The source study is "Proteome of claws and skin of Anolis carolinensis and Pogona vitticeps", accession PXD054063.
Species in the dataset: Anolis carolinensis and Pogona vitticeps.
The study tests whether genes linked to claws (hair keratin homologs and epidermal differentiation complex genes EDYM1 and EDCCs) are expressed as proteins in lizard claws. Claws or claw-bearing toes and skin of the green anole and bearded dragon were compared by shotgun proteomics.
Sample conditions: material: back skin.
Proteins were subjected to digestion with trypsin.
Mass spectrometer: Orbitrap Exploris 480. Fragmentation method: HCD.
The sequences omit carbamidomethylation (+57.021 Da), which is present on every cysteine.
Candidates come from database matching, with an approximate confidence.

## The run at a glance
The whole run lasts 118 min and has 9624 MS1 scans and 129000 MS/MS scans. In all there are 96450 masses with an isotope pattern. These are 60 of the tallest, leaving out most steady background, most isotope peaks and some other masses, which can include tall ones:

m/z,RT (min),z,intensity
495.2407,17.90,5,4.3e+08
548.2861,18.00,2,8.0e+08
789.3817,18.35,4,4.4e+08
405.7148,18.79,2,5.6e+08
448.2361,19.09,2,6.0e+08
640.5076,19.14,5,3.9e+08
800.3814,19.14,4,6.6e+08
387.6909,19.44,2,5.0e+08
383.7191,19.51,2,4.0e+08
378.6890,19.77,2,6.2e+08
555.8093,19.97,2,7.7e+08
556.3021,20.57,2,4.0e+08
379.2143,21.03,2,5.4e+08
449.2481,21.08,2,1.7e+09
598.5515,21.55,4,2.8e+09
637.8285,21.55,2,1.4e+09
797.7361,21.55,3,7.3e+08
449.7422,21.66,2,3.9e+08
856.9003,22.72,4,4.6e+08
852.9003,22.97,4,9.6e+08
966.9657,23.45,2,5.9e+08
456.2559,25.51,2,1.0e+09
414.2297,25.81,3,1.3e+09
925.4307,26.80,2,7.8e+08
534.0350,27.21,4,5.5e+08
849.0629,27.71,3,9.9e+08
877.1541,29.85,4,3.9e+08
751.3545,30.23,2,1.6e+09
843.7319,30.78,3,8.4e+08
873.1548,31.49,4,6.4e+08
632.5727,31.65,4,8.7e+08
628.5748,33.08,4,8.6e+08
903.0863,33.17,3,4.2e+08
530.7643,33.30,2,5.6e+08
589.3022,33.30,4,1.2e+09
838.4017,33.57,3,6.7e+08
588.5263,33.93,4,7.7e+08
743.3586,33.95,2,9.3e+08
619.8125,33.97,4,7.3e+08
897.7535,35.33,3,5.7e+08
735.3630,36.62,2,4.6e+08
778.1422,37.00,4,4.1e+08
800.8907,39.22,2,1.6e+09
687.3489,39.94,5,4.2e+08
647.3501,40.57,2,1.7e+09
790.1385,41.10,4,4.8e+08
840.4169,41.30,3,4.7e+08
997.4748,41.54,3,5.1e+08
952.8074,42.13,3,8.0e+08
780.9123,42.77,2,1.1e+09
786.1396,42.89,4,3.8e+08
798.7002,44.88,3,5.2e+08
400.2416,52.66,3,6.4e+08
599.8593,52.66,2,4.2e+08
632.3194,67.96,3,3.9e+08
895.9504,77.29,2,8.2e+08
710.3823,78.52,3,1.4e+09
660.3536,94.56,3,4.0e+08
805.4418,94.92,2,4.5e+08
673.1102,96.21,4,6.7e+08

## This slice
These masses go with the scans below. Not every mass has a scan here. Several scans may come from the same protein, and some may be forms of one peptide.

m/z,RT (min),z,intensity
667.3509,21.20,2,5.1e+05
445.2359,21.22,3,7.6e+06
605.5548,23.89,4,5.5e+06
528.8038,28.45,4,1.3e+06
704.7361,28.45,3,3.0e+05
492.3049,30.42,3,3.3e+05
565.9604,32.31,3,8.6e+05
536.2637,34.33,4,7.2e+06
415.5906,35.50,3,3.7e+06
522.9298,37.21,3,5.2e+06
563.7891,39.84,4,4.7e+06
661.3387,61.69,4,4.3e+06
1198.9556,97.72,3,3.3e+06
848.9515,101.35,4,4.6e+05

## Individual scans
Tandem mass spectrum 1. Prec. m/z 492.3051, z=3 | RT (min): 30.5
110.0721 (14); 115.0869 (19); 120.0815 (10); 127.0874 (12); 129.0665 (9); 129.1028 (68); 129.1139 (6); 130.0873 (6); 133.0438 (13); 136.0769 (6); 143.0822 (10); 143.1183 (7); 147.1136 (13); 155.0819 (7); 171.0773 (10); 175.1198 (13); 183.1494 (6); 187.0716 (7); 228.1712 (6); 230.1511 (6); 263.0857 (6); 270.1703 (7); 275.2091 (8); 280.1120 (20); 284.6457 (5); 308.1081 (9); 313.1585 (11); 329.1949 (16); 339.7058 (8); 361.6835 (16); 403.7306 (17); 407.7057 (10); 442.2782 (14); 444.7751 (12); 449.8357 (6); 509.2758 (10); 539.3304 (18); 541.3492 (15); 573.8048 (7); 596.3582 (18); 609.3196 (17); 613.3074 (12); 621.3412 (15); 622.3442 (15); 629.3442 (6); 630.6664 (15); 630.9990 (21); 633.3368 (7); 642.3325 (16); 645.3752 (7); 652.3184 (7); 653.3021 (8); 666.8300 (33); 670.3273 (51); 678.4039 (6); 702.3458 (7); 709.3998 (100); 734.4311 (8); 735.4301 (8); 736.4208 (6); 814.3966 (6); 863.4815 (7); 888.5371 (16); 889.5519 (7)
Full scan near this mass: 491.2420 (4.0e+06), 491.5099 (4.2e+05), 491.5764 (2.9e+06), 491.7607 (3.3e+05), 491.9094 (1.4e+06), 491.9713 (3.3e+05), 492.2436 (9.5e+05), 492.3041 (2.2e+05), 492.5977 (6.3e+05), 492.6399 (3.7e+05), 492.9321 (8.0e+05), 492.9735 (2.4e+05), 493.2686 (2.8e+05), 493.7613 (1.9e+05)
Peptide candidates:
1. TKEKVPLHVIGPR as its M+1 isotope, probability 0.90
Protein: PDZ and LIM domain protein 5 isoform X17 (PDLIM5, A0ABM5GK55)
What each peak is:
175.1198 y1
329.1949 y3
442.2782 y4
541.3492 y5
678.4039 y6
339.7058 y6++
888.5371 y8
444.7751 y8++
230.1511 b2
110.0721 immonium H
129.1139 immonium R

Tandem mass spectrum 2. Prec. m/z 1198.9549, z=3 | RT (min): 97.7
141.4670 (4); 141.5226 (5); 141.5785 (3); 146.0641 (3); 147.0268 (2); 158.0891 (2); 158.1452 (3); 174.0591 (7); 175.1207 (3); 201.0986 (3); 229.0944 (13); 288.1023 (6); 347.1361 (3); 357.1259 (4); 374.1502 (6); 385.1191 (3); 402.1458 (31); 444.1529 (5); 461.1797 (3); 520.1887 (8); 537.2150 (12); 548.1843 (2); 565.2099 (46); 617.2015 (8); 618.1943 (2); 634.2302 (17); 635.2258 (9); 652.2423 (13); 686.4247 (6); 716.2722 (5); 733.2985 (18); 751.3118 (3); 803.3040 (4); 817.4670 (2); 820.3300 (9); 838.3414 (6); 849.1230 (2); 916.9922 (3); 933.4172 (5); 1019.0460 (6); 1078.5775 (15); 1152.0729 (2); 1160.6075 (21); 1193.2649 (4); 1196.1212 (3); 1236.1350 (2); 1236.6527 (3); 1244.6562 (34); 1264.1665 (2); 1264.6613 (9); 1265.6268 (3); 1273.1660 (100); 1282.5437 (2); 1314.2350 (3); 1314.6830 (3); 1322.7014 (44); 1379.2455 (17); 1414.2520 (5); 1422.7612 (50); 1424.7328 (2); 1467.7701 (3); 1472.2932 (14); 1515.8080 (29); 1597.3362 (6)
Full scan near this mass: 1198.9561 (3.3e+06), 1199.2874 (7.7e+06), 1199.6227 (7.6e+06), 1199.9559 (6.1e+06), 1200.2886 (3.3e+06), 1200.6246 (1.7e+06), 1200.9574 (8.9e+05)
Peptide candidates:
1. (ac)-MNNYSVSLVGPAPWGFRLQGGKDFNMPLTISR, probability 0.90
Protein: PDZ and LIM domain protein 5 isoform X17 (PDLIM5, A0ABM5GK55)
What each peak is:
175.1207 y1
686.4247 y6
817.4670 y7
1078.5775 y9
916.9922 y16++
1019.0460 y18++
1160.6075 y20++
1196.1212 y21++
1244.6562 y22++
1273.1660 y23++
1322.7014 y24++
1379.2455 y25++
1422.7612 y26++
1472.2932 y27++
1515.8080 y28++
1597.3362 y29++
174.0591 b1
288.1023 b2
402.1458 b3
565.2099 b4
652.2423 b5
751.3118 b6
838.3414 b7
1236.1350 y22-NH3++
1264.1665 y23-H2O++
1264.6613 y23-NH3++
1414.2520 y26-NH3++
385.1191 b3-NH3
548.1843 b4-NH3
634.2302 b5-H2O
733.2985 b6-H2O
820.3300 b7-H2O
933.4172 b8-H2O
146.0641 a1
374.1502 a3
537.2150 a4
1193.2649 prec-NH3+++
201.0986 int. NN-CO
229.0944 int. NN

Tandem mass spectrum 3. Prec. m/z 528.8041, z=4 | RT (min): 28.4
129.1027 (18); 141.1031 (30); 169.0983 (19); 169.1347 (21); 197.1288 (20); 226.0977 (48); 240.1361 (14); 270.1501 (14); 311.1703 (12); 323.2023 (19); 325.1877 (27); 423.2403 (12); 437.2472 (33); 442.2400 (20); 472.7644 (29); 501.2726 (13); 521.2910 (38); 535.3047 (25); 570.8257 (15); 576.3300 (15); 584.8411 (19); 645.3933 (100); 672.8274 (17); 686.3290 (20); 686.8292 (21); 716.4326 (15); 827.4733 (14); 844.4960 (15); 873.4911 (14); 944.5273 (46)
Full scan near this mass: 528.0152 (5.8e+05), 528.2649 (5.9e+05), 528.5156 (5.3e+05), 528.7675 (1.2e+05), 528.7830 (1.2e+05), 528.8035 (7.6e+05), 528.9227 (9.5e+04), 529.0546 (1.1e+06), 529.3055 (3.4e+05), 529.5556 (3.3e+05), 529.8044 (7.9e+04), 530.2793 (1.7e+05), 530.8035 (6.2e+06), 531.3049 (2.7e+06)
Peptide candidates:
1. APAAPKPDPVPVQQAPATTKK, probability 0.90
Protein: a variant or close relative of PDZ and LIM domain protein 5 isoform X17 (PDLIM5, A0ABM5GK55)
What each peak is:
645.3933 y6
323.2023 y6++
716.4326 y7
844.4960 y8
584.8411 y11++
169.0983 b2
240.1361 b3
311.1703 b4
944.5273 b10
472.7644 b10++
521.2910 b11++
570.8257 b12++
129.1027 y1-H2O
827.4733 y8-NH3
576.3300 y11-NH3++
141.1031 a2
169.1347 int. PV-CO
197.1288 int. PV
325.1877 int. PVQ

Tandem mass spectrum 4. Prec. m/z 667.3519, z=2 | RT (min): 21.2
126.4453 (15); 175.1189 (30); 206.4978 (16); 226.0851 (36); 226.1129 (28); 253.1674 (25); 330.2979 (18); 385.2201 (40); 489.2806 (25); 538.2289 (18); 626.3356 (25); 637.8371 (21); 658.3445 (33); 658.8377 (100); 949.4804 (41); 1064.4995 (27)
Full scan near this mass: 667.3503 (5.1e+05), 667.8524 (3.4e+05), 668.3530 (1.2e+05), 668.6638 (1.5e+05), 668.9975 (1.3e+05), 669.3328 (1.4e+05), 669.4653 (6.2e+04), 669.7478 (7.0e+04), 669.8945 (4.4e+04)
Peptide candidates:
1. LRDWHHGVSAR, probability 0.90
Protein: PDZ and LIM domain protein 5 isoform X17 (PDLIM5, A0ABM5GK55)
What each peak is:
175.1189 y1
489.2806 y5
626.3356 y6
949.4804 y8
1064.4995 y9
385.2201 b3
253.1674 b2-NH3
658.3445 prec-H2O++
658.8377 prec-NH3++

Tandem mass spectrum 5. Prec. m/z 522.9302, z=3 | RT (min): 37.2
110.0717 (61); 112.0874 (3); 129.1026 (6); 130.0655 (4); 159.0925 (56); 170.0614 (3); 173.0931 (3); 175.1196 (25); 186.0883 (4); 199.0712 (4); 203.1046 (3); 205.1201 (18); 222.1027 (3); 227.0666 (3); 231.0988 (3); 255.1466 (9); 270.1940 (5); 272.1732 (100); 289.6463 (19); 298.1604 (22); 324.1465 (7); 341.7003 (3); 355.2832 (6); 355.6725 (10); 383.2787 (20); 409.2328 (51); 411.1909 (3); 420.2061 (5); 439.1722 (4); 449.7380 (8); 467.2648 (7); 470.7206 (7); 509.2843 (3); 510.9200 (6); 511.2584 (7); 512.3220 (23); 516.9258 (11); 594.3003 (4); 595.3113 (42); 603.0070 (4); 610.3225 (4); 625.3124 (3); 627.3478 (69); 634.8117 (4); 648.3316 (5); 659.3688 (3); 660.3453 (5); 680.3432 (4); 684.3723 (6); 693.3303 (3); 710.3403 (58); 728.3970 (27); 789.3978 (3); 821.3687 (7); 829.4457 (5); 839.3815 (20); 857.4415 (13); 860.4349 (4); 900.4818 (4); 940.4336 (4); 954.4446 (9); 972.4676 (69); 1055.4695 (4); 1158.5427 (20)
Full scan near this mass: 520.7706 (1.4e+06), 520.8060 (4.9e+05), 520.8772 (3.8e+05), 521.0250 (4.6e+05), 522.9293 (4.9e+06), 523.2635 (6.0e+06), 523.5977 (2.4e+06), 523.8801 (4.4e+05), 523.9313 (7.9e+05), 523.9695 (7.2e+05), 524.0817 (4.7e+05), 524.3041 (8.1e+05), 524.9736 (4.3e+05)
Peptide candidates:
1. RLIEDTEDWHPR, probability 0.99
Protein: PDZ and LIM domain protein 5 isoform X17 (PDLIM5, A0ABM5GK55)
What each peak is:
175.1196 y1
272.1732 y2
409.2328 y3
205.1201 y3++
595.3113 y4
298.1604 y4++
710.3403 y5
355.6725 y5++
839.3815 y6
940.4336 y7
470.7206 y7++
1055.4695 y8
270.1940 b2
383.2787 b3
512.3220 b4
627.3478 b5
728.3970 b6
857.4415 b7
972.4676 b8
1158.5427 b9
255.1466 y2-NH3
289.6463 y4-NH3++
821.3687 y6-H2O
411.1909 y6-H2O++
610.3225 b5-NH3
355.2832 a3
829.4457 a7
516.9258 prec-H2O+++
203.1046 int. TE-CO
231.0988 int. TE
324.1465 int. WH
439.1722 int. DWH
110.0717 immonium H
112.0874 immonium R-NH3
159.0925 immonium W

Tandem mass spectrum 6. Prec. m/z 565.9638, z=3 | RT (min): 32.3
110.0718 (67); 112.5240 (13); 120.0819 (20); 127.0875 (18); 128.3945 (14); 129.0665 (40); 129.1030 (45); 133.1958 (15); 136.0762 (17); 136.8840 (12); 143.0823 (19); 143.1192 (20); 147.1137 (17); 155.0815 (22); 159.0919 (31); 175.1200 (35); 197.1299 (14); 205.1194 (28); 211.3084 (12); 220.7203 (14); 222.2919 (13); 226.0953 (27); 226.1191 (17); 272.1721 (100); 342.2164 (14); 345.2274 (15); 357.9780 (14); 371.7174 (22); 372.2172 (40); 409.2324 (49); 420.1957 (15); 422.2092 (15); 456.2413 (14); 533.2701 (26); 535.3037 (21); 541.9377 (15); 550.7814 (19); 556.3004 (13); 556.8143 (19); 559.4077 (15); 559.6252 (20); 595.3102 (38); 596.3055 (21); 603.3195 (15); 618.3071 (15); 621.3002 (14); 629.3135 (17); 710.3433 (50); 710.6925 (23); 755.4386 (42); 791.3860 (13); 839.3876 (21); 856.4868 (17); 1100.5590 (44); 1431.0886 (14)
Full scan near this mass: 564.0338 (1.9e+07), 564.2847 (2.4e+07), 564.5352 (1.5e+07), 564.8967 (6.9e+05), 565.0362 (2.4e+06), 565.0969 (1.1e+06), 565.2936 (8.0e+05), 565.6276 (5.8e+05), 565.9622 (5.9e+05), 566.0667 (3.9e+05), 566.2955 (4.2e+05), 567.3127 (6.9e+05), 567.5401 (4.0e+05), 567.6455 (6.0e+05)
Peptide candidates:
1. KRLIEDTEDWHPR as its M+1 isotope, probability 0.99
Protein: PDZ and LIM domain protein 5 isoform X17 (PDLIM5, A0ABM5GK55)
What each peak is:
175.1200 y1
272.1721 y2
409.2324 y3
205.1194 y3++
595.3102 y4
710.3433 y5
839.3876 y6
420.1957 y6++
755.4386 b6
856.4868 b7
1100.5590 b9
550.7814 b9++
559.6252 prec-H2O+++
110.0718 immonium H
159.0919 immonium W

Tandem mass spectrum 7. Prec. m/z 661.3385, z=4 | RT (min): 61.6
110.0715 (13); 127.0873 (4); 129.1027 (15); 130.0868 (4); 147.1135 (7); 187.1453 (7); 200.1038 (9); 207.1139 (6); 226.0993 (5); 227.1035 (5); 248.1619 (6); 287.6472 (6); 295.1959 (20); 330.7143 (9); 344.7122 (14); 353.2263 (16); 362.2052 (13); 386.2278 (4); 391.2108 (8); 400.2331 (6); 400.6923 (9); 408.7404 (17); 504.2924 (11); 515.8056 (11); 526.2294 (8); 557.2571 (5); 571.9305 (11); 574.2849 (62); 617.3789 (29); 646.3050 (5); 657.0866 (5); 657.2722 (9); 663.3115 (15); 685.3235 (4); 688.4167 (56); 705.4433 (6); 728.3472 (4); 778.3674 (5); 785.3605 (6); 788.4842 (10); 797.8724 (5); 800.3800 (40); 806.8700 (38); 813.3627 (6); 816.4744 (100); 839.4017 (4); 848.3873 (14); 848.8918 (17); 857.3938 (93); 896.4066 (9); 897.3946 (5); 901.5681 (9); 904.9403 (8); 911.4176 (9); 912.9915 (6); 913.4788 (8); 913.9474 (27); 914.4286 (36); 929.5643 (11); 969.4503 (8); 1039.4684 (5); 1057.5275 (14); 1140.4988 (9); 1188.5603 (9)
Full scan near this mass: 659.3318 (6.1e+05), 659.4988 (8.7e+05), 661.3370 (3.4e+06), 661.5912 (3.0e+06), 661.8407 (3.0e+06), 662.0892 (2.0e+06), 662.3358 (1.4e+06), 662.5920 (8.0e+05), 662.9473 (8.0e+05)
Peptide candidates:
1. SFRILAQITGTEHMKEPEPDNTK, probability 0.99
Protein: PDZ and LIM domain protein 5 isoform X17 (PDLIM5, A0ABM5GK55)
What each peak is:
147.1135 y1
248.1619 y2
362.2052 y3
574.2849 y5
287.6472 y5++
800.3800 y7
400.6923 y7++
1057.5275 y9
1188.5603 y10
663.3115 y11++
778.3674 y13++
806.8700 y14++
857.3938 y15++
571.9305 y15+++
913.9474 y16++
391.2108 b3
504.2924 b4
617.3789 b5
688.4167 b6
344.7122 b6++
816.4744 b7
408.7404 b7++
929.5643 b8
515.8056 b9++
129.1027 y1-H2O
130.0868 y1-NH3
557.2571 y5-NH3
685.3235 y6-H2O
911.4176 y8-H2O
797.8724 y14-H2O++
848.3873 y15-H2O++
904.9403 y16-H2O++
969.4503 y17-NH3++
400.2331 b7-NH3++
913.4788 b16-NH3++
207.1139 a2
788.4842 a7
901.5681 a8
657.0866 prec-NH3++++
200.1038 int. AQ
227.1035 int. EP
110.0715 immonium H
848.8918 y15-H2O++ isotope

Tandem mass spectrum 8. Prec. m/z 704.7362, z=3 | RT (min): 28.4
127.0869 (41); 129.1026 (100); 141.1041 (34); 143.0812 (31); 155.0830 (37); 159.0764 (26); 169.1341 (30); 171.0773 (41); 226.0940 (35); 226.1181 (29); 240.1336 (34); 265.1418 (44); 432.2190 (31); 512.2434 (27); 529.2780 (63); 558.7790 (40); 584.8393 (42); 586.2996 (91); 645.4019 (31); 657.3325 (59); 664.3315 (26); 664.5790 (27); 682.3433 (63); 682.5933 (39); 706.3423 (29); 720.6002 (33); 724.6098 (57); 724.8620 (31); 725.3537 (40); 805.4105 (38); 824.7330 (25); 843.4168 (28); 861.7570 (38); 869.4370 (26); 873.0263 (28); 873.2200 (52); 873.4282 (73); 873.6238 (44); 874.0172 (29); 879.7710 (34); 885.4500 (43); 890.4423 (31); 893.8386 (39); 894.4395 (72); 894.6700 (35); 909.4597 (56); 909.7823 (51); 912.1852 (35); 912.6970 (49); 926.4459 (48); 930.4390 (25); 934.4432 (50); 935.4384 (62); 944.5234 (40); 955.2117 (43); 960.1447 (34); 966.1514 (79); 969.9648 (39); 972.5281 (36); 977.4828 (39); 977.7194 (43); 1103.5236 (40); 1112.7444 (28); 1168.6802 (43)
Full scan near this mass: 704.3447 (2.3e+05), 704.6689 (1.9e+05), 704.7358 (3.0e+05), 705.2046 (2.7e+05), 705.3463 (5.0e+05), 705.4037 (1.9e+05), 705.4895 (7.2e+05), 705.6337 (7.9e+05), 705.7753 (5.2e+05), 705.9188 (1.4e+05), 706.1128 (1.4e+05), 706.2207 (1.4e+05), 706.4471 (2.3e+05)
Same neutral mass as scan 3, in a different charge state and at about the same time. The peaks in common include scan 3's b3, b10, y6 and y11++.
Peptide candidates:
1. APAAPKPDPVPVQQAPATTKK, probability 0.60
Protein: a variant or close relative of PDZ and LIM domain protein 5 isoform X17 (PDLIM5, A0ABM5GK55), if the peptide is right
What each peak is:
645.4019 y6
972.5281 y9
1168.6802 y11
584.8393 y11++
240.1336 b3
944.5234 b10
129.1026 y1-H2O
141.1041 a2

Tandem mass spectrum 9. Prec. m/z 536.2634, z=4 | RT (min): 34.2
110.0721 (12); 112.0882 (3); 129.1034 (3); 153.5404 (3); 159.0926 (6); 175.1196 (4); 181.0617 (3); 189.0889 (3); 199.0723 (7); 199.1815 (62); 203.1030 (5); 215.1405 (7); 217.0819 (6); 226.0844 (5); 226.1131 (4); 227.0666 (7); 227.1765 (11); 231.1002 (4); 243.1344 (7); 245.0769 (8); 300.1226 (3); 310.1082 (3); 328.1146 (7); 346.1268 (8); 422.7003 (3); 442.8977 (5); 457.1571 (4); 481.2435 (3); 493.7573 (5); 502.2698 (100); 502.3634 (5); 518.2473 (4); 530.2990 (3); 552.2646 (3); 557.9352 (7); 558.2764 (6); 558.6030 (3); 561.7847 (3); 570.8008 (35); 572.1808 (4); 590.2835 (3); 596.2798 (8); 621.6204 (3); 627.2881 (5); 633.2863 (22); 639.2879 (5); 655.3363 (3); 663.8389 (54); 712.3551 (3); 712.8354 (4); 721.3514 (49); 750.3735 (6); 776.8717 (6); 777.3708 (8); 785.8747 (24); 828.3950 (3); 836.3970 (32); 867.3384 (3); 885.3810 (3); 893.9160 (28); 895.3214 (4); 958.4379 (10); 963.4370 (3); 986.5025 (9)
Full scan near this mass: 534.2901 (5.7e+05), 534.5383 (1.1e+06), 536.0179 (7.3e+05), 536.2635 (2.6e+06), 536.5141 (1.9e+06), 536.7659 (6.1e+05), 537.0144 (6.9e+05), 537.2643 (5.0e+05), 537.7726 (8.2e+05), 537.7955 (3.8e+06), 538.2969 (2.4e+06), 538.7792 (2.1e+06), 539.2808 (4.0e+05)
Peptide candidates:
1. LIEDTEDWHPRTGTTQSR, probability 0.99
Protein: PDZ and LIM domain protein 5 isoform X17 (PDLIM5, A0ABM5GK55)
What each peak is:
175.1196 y1
750.3735 y7
502.2698 y9++
570.8008 y10++
663.8389 y11++
442.8977 y11+++
721.3514 y12++
481.2435 y12+++
785.8747 y13++
836.3970 y14++
557.9352 y14+++
893.9160 y15++
596.2798 y15+++
958.4379 y16++
639.2879 y16+++
227.1765 b2
986.5025 y9-NH3
493.7573 y9-NH3++
561.7847 y10-H2O++
655.3363 y11-NH3++
712.3551 y12-H2O++
712.8354 y12-NH3++
776.8717 y13-H2O++
777.3708 y13-NH3++
199.1815 a2
189.0889 int. DT-CO
199.0723 int. DT-H2O
203.1030 int. TT
215.1405 int. IE-CO
217.0819 int. DT
227.0666 int. ED-H2O
231.1002 int. TE
243.1344 int. IE
245.0769 int. ED
328.1146 int. EDT-H2O
346.1268 int. EDT
110.0721 immonium H
112.0882 immonium R-NH3
159.0926 immonium W

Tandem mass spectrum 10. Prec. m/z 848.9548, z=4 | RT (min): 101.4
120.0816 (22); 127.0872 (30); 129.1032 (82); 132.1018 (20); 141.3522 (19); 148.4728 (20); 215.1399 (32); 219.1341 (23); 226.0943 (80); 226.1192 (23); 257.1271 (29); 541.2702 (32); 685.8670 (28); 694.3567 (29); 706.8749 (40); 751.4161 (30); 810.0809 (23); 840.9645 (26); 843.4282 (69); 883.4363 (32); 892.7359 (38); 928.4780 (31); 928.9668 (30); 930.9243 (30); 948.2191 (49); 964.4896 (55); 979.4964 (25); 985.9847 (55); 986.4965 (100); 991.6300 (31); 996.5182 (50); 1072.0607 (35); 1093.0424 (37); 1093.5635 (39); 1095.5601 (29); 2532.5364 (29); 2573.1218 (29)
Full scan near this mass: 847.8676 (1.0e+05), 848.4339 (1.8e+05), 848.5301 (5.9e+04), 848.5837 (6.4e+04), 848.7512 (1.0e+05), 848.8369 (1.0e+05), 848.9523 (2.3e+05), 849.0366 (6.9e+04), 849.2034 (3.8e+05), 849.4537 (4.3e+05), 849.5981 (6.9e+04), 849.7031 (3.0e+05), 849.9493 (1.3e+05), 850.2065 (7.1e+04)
Peptide candidates: unknown

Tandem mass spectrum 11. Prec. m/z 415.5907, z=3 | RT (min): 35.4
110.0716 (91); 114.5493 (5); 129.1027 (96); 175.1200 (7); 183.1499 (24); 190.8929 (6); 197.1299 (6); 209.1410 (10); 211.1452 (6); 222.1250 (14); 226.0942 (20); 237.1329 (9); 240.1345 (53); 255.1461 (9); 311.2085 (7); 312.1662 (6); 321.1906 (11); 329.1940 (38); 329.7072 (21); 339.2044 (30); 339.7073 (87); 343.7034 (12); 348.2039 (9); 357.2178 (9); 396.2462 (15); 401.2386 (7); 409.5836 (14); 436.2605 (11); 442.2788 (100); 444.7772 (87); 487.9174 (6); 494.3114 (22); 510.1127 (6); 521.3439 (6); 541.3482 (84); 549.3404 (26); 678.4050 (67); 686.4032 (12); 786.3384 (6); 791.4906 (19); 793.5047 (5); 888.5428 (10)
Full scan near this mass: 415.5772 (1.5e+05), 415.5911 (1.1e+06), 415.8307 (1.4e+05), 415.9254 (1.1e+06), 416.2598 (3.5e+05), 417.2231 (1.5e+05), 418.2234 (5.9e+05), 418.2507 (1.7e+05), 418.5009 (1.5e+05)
Peptide candidates:
1. EKVPLHVIGPR, probability 0.99
Protein: PDZ and LIM domain protein 5 isoform X17 (PDLIM5, A0ABM5GK55)
What each peak is:
175.1200 y1
329.1940 y3
442.2788 y4
541.3482 y5
678.4050 y6
339.7073 y6++
791.4906 y7
396.2462 y7++
888.5428 y8
444.7772 y8++
494.3114 y9++
357.2178 b3
255.1461 y2-NH3
312.1662 y3-NH3
240.1345 b2-H2O
339.2044 b3-H2O
436.2605 b4-H2O
549.3404 b5-H2O
686.4032 b6-H2O
343.7034 b6-H2O++
409.5836 prec-H2O+++
183.1499 int. PL-CO
197.1299 int. VP
211.1452 int. PL
348.2039 int. PLH
110.0716 immonium H

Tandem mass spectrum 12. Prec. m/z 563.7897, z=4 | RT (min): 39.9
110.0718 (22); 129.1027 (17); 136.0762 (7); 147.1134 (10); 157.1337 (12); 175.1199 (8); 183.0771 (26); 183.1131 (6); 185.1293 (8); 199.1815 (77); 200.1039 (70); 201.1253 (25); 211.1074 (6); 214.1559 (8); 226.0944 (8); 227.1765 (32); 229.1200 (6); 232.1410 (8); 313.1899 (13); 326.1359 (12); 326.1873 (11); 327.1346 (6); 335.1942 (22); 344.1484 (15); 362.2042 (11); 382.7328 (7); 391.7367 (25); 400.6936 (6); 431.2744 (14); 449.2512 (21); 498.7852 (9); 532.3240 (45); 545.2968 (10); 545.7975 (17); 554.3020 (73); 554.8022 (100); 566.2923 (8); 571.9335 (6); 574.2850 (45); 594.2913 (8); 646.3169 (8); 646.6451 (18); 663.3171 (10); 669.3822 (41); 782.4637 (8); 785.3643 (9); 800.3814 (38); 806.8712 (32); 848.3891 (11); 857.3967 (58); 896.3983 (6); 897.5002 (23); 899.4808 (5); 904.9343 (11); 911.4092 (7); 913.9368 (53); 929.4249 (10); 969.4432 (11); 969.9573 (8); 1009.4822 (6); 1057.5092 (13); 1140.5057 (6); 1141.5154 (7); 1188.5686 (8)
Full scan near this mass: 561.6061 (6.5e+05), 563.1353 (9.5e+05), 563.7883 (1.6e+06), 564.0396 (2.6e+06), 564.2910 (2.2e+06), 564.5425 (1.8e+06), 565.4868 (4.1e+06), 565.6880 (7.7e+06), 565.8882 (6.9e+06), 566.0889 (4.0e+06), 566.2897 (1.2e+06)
Against scan 7, the neutral mass is about 390.20 Da lighter. Shared peaks include scan 7's y7, y7++, y10, y11++, y14++, y15++, y15+++ and y16++. Shifted by that mass: scan 7's b5 to 227.1765 (b2 here).
Peptide candidates:
1. ILAQITGTEHMKEPEPDNTK, probability 0.99
Protein: PDZ and LIM domain protein 5 isoform X17 (PDLIM5, A0ABM5GK55)
What each peak is:
147.1134 y1
362.2042 y3
574.2850 y5
800.3814 y7
400.6936 y7++
929.4249 y8
1188.5686 y10
663.3171 y11++
806.8712 y14++
857.3967 y15++
571.9335 y15+++
913.9368 y16++
227.1765 b2
129.1027 y1-H2O
911.4092 y8-H2O
848.3891 y15-H2O++
904.9343 y16-H2O++
199.1815 a2
313.1899 int. LAQ
110.0718 immonium H

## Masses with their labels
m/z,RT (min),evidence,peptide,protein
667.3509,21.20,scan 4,LRDWHHGVSAR,PDLIM5
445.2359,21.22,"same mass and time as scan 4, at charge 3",LRDWHHGVSAR,PDLIM5
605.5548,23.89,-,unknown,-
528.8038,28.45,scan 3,APAAPKPDPVPVQQAPATTKK,a variant or close relative of PDLIM5
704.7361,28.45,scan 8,APAAPKPDPVPVQQAPATTKK (uncertain),"a variant or close relative of PDLIM5, if the peptide is right"
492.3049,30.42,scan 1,TKEKVPLHVIGPR as its M+1 isotope,PDLIM5
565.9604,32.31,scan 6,KRLIEDTEDWHPR as its M+1 isotope,PDLIM5
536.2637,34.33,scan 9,LIEDTEDWHPRTGTTQSR,PDLIM5
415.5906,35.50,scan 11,EKVPLHVIGPR,PDLIM5
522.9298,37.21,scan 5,RLIEDTEDWHPR,PDLIM5
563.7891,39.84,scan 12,ILAQITGTEHMKEPEPDNTK,PDLIM5
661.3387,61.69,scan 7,SFRILAQITGTEHMKEPEPDNTK,PDLIM5
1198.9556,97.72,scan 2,(ac)-MNNYSVSLVGPAPWGFRLQGGKDFNMPLTISR,PDLIM5
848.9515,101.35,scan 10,unknown,-

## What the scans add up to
- Scans 1, 2, 3, 4, 5, 6, 7, 9, 11 and 12: 10 peptides of PDZ and LIM domain protein 5 isoform X17 (PDLIM5, A0ABM5GK55) or of its close relatives. Scan 8 may belong here too.